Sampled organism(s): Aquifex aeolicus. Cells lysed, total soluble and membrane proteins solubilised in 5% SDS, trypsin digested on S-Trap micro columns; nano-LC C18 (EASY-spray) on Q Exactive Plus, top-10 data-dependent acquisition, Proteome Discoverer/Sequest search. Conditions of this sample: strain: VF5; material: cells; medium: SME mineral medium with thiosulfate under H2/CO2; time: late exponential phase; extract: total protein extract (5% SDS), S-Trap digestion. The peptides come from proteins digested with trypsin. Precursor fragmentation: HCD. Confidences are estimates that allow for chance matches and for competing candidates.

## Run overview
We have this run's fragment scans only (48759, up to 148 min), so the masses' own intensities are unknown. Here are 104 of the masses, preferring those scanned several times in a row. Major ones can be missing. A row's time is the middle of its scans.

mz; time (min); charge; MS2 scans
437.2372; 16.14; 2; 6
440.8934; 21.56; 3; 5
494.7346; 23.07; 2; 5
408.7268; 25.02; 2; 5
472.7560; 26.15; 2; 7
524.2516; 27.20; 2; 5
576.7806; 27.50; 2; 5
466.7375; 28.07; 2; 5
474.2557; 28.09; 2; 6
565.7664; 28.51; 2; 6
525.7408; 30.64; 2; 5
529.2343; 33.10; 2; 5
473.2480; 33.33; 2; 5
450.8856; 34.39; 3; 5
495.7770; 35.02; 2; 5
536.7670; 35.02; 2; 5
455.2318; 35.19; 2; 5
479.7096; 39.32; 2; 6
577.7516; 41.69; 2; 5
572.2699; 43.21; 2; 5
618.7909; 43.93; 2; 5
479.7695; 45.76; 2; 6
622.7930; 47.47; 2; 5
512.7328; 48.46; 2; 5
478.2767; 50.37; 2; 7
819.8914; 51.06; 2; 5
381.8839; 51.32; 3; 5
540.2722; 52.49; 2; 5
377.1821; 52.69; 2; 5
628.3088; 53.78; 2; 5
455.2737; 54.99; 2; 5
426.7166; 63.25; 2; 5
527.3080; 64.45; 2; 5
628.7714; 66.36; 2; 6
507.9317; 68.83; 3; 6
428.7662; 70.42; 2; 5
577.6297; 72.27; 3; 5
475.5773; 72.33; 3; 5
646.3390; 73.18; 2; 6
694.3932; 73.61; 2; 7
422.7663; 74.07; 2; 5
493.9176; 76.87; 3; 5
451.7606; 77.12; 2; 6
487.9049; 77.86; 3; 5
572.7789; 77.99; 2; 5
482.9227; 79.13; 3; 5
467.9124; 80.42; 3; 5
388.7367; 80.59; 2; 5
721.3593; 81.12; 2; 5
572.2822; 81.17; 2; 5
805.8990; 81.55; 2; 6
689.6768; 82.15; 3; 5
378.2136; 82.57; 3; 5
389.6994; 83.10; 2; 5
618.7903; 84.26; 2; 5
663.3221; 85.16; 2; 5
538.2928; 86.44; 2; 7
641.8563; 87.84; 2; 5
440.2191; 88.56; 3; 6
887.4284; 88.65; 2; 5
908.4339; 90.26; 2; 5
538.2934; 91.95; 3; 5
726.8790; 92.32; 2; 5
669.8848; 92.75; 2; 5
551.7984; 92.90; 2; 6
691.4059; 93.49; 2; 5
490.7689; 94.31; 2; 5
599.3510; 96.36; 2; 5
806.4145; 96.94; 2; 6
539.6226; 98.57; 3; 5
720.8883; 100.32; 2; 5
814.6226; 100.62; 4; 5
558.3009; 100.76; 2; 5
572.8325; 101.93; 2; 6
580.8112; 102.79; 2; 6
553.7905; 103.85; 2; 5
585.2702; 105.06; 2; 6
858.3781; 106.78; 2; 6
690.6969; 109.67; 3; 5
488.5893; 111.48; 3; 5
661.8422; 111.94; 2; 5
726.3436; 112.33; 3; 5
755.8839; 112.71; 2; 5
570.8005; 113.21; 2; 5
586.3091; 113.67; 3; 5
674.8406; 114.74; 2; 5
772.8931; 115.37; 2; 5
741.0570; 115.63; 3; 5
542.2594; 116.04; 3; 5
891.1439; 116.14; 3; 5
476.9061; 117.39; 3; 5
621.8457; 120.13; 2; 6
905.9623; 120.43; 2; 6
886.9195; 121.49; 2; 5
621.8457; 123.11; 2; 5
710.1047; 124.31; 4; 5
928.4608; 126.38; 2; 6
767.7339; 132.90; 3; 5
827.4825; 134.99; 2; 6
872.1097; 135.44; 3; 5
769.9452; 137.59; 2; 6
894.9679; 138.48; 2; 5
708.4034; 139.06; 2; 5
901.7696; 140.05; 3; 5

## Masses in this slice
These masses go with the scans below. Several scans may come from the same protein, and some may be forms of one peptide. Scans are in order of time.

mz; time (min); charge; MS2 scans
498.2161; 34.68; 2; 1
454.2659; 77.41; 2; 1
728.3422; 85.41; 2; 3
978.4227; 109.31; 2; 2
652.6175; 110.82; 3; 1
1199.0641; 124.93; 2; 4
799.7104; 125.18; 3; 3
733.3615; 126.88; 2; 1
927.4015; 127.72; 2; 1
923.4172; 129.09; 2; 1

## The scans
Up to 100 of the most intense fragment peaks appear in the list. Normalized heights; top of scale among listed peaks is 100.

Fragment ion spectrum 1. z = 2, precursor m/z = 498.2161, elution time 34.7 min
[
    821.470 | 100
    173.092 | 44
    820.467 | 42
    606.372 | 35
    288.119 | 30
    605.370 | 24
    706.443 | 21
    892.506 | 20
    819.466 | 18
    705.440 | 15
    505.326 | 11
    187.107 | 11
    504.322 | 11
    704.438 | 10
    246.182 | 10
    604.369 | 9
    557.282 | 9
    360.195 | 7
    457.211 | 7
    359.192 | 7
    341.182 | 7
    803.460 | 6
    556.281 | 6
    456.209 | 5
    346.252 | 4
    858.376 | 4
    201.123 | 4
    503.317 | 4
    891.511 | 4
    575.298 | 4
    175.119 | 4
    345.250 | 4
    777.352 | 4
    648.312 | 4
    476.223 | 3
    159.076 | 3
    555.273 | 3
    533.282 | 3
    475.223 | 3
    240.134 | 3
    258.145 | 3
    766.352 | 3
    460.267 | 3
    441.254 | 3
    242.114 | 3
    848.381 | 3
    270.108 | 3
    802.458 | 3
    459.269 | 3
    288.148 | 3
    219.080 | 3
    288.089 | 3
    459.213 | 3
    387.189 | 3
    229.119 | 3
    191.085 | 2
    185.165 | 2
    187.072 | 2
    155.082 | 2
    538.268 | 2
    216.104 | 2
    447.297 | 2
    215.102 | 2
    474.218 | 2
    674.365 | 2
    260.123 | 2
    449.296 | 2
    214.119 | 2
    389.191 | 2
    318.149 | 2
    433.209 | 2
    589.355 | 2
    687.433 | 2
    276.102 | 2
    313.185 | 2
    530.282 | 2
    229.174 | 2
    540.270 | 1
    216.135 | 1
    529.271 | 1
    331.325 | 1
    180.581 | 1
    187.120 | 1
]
Sequence: M(ox)AEDWATR (90%)
Marked peaks:
175.119: y1 +R
533.282: y4 +WAT
648.312: y5 +D
777.352: y6 +E
848.381: y7 +A
219.080: b2 +M(ox)A
155.082: b2-CH4SO
191.085: a2

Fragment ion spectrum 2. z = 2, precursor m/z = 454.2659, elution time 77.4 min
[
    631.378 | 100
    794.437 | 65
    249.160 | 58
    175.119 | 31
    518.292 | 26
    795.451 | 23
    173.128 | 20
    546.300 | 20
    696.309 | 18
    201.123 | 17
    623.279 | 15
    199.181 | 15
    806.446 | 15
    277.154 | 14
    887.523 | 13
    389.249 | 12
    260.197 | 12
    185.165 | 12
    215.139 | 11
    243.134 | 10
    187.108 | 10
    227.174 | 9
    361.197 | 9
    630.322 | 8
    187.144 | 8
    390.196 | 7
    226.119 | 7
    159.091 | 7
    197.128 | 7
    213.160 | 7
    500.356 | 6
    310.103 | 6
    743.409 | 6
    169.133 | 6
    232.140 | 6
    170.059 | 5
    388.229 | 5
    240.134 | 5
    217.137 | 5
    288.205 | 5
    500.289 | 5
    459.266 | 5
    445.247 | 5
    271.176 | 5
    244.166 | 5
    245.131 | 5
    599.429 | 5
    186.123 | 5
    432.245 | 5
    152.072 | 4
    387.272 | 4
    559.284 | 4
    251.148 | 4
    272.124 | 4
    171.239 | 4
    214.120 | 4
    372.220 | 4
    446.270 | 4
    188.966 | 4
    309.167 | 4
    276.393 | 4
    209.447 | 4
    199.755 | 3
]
Sequence: IYLETLR (99%)
Marked peaks:
175.119: y1 +R
288.205: y2 +L
389.249: y3 +T
518.292: y4 +E
631.378: y5 +L
794.437: y6 +Y
277.154: b2 +IY
271.176: y2-NH3
372.220: y3-NH3
500.289: y4-H2O
249.160: a2
187.144: int TL-CO
197.128: int TL-H2O
215.139: int TL
243.134: int LE
Probably mixed in: KPFGEALASAVNR, 3+, precursor 453.92. Ions: y3 388.229, y4 459.266, y5 546.300, b5 559.284, b6 630.322, b7 743.409

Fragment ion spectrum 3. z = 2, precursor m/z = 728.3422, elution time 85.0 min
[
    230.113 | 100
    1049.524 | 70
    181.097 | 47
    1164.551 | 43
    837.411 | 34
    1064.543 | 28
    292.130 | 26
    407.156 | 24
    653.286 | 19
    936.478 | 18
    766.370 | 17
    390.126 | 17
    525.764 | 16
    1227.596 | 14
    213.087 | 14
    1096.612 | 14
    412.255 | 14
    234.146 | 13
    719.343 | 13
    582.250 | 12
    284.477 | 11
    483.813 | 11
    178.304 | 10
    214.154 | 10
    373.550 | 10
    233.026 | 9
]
Sequence: YQDPFNQTDISK (90%)
Marked peaks:
234.146: y2 +SK
1049.524: y9
1164.551: y10 +D
292.130: b2 +YQ
407.156: b3 +D
390.126: b3-NH3
719.343: p-H2O^2

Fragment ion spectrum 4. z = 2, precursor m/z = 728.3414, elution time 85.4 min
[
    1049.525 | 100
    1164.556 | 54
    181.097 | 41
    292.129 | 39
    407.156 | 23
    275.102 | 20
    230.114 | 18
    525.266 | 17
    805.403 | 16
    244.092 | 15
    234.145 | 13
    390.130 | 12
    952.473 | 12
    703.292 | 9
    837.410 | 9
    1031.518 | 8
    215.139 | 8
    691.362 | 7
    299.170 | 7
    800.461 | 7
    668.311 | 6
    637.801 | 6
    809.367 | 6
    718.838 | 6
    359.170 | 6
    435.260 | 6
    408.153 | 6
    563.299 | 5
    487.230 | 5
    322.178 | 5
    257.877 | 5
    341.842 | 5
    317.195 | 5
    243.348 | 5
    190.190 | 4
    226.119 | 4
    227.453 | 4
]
Same precursor as scan 3 and at about the same time. Shared peaks include that scan's b2, b3, y2, y9 and y10.
Sequence: YQDPFNQTDISK (99%)
Marked peaks:
234.145: y2 +SK
563.299: y5 +TDI
691.362: y6 +Q
805.403: y7 +N
952.473: y8 +F
1049.525: y9 +P
525.266: y9^2
1164.556: y10 +D
292.129: b2 +YQ
407.156: b3 +D
1031.518: y9-H2O
637.801: y11-H2O^2
275.102: b2-NH3
390.130: b3-NH3
230.114: int QT
244.092: int QD
359.170: int PFN
487.230: int PFNQ

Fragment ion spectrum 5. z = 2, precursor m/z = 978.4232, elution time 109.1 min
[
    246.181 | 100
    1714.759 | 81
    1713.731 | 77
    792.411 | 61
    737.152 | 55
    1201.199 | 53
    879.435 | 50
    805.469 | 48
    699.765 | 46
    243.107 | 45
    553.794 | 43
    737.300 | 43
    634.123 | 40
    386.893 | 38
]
Sequence: NQN(deam)GEFQEESHFFDVK (75%)
Marked peaks:
246.181: y2 +VK
792.411: y6
879.435: y7 +S
1713.731: y14
243.107: b2 +NQ

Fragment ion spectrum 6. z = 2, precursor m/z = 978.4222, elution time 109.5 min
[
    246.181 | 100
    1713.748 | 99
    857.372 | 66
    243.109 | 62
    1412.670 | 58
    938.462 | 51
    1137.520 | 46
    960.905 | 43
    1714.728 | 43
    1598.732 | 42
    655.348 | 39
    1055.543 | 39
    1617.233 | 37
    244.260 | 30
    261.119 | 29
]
Sequence: NQN(deam)GEFQEESHFFDVK (85%)
Marked peaks:
246.181: y2 +VK
655.348: y5 +FFD
1137.520: y9
1412.670: y11 +FQ
1598.732: y13 +GE
1713.748: y14 +N(deam)
857.372: y14^2
243.109: b2 +NQ

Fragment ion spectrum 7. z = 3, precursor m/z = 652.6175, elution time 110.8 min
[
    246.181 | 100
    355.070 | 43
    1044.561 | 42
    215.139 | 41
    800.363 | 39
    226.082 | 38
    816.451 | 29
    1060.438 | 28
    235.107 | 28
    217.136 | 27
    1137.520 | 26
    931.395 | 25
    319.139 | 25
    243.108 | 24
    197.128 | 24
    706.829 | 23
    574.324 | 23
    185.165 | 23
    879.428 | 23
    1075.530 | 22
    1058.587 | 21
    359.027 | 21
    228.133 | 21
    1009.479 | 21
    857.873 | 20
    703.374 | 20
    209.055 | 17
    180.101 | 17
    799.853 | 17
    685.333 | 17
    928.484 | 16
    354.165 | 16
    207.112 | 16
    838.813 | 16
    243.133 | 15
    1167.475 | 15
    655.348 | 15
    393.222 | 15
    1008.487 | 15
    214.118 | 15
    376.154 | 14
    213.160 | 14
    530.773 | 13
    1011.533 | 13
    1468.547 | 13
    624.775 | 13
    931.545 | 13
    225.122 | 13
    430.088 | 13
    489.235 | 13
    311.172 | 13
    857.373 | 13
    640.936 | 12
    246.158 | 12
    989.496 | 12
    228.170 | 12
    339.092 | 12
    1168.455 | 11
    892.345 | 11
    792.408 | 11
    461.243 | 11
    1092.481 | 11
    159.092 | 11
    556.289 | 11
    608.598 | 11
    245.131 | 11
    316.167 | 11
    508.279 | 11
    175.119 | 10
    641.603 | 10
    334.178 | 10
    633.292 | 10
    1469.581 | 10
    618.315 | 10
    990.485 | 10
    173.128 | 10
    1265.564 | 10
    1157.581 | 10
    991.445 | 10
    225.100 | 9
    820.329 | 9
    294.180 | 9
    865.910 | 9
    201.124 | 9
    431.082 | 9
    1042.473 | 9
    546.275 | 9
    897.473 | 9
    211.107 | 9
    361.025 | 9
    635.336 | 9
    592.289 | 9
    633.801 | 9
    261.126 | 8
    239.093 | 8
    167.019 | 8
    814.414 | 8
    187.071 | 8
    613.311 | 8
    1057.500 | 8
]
Same neutral mass as scan 6, in a different charge state. Shared peaks include that scan's b2, y2, y5, y9 and y14^2.
Sequence: NQN(deam)GEFQEESHFFDVK (90%)
Marked peaks:
246.181: y2 +VK
508.279: y4 +FD
655.348: y5 +F
792.408: y6 +H
879.428: y7 +S
1008.487: y8 +E
1137.520: y9 +E
1265.564: y10 +Q
633.292: y10^2
706.829: y11^2 +F
799.853: y13^2 +GE
857.373: y14^2 +N(deam)
243.108: b2 +NQ
228.170: y2-H2O
990.485: y8-H2O
991.445: y8-NH3
624.775: y10-NH3^2
225.100: b2-H2O
226.082: b2-NH3
857.873: y14^2+i

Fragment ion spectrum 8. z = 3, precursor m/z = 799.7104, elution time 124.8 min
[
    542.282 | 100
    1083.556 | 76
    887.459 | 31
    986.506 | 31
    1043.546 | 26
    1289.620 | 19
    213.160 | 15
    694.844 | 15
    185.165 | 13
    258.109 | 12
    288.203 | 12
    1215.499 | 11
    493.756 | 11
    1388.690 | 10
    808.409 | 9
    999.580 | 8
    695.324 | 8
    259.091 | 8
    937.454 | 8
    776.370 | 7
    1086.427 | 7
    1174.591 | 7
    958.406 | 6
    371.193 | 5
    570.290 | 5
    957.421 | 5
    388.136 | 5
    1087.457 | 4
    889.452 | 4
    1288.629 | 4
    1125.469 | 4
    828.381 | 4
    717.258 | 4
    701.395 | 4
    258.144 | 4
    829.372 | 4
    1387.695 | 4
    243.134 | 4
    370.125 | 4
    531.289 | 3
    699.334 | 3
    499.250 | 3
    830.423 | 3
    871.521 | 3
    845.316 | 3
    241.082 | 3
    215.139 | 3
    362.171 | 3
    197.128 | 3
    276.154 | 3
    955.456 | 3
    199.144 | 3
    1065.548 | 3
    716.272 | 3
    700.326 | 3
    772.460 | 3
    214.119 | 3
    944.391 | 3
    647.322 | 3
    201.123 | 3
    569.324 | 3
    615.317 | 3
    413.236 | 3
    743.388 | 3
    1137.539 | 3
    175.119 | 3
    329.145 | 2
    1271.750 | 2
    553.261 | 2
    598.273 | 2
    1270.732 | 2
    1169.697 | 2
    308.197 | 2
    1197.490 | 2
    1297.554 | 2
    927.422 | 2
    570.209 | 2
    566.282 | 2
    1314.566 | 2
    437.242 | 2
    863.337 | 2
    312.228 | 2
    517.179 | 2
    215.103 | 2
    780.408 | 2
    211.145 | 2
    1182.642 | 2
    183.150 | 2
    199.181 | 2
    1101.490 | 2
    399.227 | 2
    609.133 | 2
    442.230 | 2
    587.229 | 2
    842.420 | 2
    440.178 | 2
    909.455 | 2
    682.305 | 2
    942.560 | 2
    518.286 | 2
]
Sequence: GAELQAEEEEEVPPIEEEIEK (99%)
Marked peaks:
276.154: y2 +EK
518.286: y4 +EI
647.322: y5 +E
776.370: y6 +E
889.452: y7 +I
986.506: y8 +P
493.756: y8^2
1083.556: y9 +P
542.282: y9^2
1182.642: y10 +V
258.109: b3 +GAE
371.193: b4 +L
499.250: b5 +Q
570.290: b6 +A
699.334: b7 +E
828.381: b8 +E
957.421: b9 +E
1215.499: b11 +EE
1314.566: b12 +V
258.144: y2-H2O
1065.548: y9-H2O
553.261: b6-NH3
682.305: b7-NH3
1197.490: b11-H2O
1297.554: b12-NH3
183.150: int PI-CO
197.128: int VP
211.145: int PI
215.139: int EL-CO
241.082: int EE-H2O
243.134: int EL
259.091: int EE
308.197: int PPI
329.145: int QAE
370.125: int EEE-H2O
388.136: int EEE
437.242: int PPIE
442.230: int AELQ
517.179: int EEEE
566.282: int PPIEE
598.273: int PIEEE
695.324: int PPIEEE

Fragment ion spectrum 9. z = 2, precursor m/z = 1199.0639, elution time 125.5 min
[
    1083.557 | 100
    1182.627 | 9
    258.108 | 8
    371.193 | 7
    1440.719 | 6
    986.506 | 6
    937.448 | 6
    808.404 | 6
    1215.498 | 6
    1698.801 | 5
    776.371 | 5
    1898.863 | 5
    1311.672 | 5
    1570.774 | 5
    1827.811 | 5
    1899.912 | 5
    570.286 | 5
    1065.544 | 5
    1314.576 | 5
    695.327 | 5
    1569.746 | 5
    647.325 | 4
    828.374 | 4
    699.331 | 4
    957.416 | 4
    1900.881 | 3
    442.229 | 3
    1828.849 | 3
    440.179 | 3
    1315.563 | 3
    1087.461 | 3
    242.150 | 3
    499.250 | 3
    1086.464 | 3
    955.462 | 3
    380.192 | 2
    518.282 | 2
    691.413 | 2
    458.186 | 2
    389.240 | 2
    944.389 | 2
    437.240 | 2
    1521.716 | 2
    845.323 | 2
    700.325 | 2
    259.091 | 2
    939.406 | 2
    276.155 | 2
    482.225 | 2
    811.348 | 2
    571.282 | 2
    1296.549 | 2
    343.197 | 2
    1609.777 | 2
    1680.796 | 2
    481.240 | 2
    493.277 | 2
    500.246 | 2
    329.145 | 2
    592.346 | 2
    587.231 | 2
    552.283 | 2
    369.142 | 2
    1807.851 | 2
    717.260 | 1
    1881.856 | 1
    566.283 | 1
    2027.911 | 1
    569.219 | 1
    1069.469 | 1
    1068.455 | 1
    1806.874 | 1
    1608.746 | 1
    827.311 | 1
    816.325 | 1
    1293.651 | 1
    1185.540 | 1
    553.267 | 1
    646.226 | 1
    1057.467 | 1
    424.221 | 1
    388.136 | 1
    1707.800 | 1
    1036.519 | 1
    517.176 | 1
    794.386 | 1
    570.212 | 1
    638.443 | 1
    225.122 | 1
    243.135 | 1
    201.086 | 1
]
The same neutral mass as scan 8, in a different charge state. The peaks in common include that scan's b12, y2, y4, y5, y6, y8, y9 and y10.
Sequence: GAELQAEEEEEVPPIEEEIEK (99%)
Marked peaks:
276.155: y2 +EK
389.240: y3 +I
518.282: y4 +E
647.325: y5 +E
776.371: y6 +E
986.506: y8 +PI
1083.557: y9 +P
1182.627: y10 +V
1311.672: y11 +E
1440.719: y12 +E
1569.746: y13 +E
1698.801: y14 +E
1898.863: y16 +AE
258.108: b3 +GAE
371.193: b4 +L
499.250: b5 +Q
570.286: b6 +A
699.331: b7 +E
828.374: b8 +E
957.416: b9 +E
1086.464: b10 +E
1215.498: b11 +E
1314.576: b12 +V
1065.544: y9-H2O
1293.651: y11-H2O
1680.796: y14-H2O
1881.856: y16-NH3
481.240: b5-H2O
482.225: b5-NH3
552.283: b6-H2O
553.267: b6-NH3
811.348: b8-NH3
939.406: b9-H2O
1068.455: b10-H2O
1296.549: b12-H2O
343.197: a4
201.086: int AE
225.122: int EL-H2O
242.150: int LQ
243.135: int EL
259.091: int EE
329.145: int QAE
388.136: int EEE
437.240: int PPIE
442.229: int AELQ
458.186: int QAEE
517.176: int EEEE
566.283: int PPIEE
695.327: int PPIEEE
1087.461: b10+i

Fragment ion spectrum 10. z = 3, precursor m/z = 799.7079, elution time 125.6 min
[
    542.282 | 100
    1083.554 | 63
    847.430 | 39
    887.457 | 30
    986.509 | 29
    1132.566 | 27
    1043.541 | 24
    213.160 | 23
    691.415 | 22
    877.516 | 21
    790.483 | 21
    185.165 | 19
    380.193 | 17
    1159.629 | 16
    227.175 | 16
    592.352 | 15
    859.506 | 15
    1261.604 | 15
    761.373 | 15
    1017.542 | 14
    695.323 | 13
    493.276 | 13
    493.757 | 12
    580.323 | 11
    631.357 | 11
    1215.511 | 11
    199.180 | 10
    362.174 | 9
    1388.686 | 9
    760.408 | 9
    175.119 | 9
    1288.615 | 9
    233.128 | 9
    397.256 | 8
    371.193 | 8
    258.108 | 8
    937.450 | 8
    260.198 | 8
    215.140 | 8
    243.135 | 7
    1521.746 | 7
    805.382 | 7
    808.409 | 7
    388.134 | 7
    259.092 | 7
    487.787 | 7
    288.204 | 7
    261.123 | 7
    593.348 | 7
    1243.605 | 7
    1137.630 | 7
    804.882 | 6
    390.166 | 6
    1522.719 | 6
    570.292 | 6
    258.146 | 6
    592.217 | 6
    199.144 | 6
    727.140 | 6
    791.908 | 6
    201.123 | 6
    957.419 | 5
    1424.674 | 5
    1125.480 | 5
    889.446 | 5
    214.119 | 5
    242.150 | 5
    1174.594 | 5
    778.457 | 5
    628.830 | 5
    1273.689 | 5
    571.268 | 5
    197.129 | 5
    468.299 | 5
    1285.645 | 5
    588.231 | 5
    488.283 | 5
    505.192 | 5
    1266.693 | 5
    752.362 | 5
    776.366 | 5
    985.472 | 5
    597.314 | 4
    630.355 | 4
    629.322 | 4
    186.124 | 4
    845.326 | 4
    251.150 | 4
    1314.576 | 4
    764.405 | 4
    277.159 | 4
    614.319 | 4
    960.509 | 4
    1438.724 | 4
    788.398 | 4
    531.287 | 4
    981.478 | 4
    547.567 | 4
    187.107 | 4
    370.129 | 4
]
The same precursor as scan 8. Shared peaks include scan 8's b11, b12, y6, y7, y8, y8^2, y9 and y9^2.
Sequence: GAELQAEEEEEVPPIEEEIEK (90%)
Marked peaks:
776.366: y6
889.446: y7 +I
986.509: y8 +P
493.757: y8^2
1083.554: y9 +P
542.282: y9^2
258.108: b3 +GAE
371.193: b4 +L
570.292: b6 +QA
957.419: b9 +EEE
1215.511: b11 +EE
1314.576: b12 +V
258.146: y2-H2O
629.322: y5-H2O
388.134: int EEE
695.323: int PPIEEE
Probably mixed in: LEHLVVVSPYEDGLSEYAHIK, 3+, precursor 800.08. Ions: b2 243.135, y2 260.198, b3 380.193, y3 397.256, b4 493.276, y5 631.357, b6 691.415, b7 790.483, y7 847.430, b8 877.516, y9 1017.542, y10 1132.566, b10 1137.630, y11 1261.604, y12 1424.674, b13 1438.724

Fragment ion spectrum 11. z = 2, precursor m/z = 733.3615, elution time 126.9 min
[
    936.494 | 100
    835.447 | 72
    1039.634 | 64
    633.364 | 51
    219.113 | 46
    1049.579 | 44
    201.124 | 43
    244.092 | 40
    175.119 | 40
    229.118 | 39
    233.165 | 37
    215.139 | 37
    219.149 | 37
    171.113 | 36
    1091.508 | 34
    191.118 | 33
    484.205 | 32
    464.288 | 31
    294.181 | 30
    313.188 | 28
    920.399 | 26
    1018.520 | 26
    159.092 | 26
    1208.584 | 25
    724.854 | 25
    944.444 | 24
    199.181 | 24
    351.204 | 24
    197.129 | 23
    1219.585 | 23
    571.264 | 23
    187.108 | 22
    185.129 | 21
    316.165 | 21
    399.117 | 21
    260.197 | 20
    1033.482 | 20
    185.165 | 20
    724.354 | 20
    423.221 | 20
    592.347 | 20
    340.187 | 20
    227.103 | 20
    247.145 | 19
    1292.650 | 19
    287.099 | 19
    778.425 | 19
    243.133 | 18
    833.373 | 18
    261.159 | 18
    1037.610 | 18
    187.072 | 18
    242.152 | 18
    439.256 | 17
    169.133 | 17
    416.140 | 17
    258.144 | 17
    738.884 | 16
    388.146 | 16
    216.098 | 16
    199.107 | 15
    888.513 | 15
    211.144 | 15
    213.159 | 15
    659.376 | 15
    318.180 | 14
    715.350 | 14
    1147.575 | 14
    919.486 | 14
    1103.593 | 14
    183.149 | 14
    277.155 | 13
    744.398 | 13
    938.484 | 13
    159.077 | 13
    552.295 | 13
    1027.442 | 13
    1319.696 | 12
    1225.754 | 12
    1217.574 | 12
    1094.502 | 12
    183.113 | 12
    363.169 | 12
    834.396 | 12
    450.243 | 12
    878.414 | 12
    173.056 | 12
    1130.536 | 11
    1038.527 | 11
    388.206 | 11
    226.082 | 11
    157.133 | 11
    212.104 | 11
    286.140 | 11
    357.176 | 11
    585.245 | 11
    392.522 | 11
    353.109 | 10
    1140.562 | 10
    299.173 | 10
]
Sequence: GDNELTGWQLGFK isolated at M+1 (99%)
Marked peaks:
294.181: y2 +FK
351.204: y3 +G
464.288: y4 +L
592.347: y5 +Q
778.425: y6 +W
835.447: y7 +G
936.494: y8 +T
1049.579: y9 +L
173.056: b2 +GD
287.099: b3 +N
416.140: b4 +E
277.155: y2-NH3
399.117: b4-NH3
388.146: a4
724.354: p-NH3^2
299.173: int QLG
318.180: int LGF
357.176: int NEL
159.092: imm W
724.854: p-NH3^2+i

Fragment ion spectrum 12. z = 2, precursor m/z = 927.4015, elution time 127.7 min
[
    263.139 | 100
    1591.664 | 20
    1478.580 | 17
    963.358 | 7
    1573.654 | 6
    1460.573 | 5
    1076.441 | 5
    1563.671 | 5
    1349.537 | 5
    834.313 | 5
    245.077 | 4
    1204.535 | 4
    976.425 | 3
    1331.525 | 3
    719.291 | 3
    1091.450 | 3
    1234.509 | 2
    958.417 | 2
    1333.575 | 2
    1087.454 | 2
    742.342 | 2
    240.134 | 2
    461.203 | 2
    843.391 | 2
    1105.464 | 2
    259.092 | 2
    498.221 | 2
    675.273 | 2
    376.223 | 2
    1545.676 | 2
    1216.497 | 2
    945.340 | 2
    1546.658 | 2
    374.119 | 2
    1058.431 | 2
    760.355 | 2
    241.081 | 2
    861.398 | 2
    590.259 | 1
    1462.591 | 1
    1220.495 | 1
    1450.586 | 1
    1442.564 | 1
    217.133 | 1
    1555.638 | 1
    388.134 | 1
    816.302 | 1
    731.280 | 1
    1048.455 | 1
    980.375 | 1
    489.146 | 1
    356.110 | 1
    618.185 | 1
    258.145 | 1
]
Sequence: EEEKPFTDEEDEIPF (99%)
Marked peaks:
263.139: y2 +PF
376.223: y3 +I
259.092: b2 +EE
388.134: b3 +E
760.355: b6 +KPF
861.398: b7 +T
976.425: b8 +D
1105.464: b9 +E
1234.509: b10 +E
1349.537: b11 +D
675.273: b11^2
1478.580: b12 +E
1591.664: b13 +I
1076.441: y9-H2O
241.081: b2-H2O
498.221: b4-H2O
742.342: b6-H2O
843.391: b7-H2O
958.417: b8-H2O
1087.454: b9-H2O
1216.497: b10-H2O
1331.525: b11-H2O
1460.573: b12-H2O
731.280: b12-NH3^2
1573.654: b13-H2O
1450.586: a12
1563.671: a13
240.134: int EK-H2O
245.077: int DE
258.145: int EK
356.110: int DEE-H2O
374.119: int DEE
461.203: int PFTD
489.146: int DEED
719.291: int PFTDEE

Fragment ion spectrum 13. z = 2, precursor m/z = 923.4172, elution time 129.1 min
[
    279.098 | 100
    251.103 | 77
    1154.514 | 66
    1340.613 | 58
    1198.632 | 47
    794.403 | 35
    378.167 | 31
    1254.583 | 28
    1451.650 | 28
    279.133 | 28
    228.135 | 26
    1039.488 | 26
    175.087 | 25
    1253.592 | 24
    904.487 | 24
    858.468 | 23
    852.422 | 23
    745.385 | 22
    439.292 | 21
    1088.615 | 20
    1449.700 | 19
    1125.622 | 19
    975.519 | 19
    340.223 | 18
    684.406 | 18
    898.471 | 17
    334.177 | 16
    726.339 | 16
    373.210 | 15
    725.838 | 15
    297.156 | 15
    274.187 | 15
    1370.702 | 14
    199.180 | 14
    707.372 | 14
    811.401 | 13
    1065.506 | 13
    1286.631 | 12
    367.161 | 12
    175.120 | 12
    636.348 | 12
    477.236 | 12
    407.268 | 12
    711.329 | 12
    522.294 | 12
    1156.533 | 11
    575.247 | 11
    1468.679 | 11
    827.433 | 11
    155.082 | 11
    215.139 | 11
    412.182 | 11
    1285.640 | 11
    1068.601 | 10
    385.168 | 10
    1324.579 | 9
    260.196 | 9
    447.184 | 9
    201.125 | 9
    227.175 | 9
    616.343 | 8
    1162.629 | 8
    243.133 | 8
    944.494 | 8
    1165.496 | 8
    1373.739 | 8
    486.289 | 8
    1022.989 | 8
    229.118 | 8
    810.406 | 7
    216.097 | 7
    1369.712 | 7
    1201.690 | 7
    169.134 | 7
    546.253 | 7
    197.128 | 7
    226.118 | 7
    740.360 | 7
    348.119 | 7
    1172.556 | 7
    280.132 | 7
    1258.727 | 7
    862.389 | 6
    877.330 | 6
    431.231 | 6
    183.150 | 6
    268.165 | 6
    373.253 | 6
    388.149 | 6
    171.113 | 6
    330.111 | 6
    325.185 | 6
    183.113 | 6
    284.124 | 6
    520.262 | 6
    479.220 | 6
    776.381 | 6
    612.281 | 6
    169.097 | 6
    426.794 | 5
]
Sequence: DYVQSVDNMSANDFLK (99%)
Marked peaks:
260.196: y2 +LK
407.268: y3 +F
522.294: y4 +D
707.372: y6 +AN
794.403: y7 +S
1039.488: y9 +NM
1154.514: y10 +D
1253.592: y11 +V
1340.613: y12 +S
1468.679: y13 +Q
279.098: b2 +DY
378.167: b3 +V
1451.650: y13-NH3
725.838: y13-H2O^2
575.247: b5-H2O
251.103: a2
388.149: int SAND
726.339: y13-H2O^2+i

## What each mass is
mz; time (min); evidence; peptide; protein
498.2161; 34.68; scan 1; M(ox)AEDWATR; ssb
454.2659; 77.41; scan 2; IYLETLR; Flagellar hook assembly protein (O67710)
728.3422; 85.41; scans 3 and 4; YQDPFNQTDISK; Flagellar hook assembly protein (O67710)
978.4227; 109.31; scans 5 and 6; NQN(deam)GEFQEESHFFDVK; ssb
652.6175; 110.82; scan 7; NQN(deam)GEFQEESHFFDVK; ssb
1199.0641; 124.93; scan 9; GAELQAEEEEEVPPIEEEIEK; ssb
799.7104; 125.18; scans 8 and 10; GAELQAEEEEEVPPIEEEIEK; ssb
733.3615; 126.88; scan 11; GDNELTGWQLGFK isolated at M+1; Flagellar hook assembly protein (O67710)
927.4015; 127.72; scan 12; EEEKPFTDEEDEIPF; ssb
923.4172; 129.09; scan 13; DYVQSVDNMSANDFLK; Flagellar hook assembly protein (O67710)

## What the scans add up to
- Scans 1, 6, 7, 8, 9, 10 and 12: 4 peptides of Single-stranded DNA-binding protein (ssb, O66475). These scans cover residues 39-54, 59-66, 109-129 and 133-147 of its 147 residues. Scan 5 may belong here too.
- Scans 2, 3, 4, 11 and 13: 4 peptides of Flagellar hook assembly protein (aq_1858, O67710). These scans cover residues 18-52 and 164-176 of its 209 residues.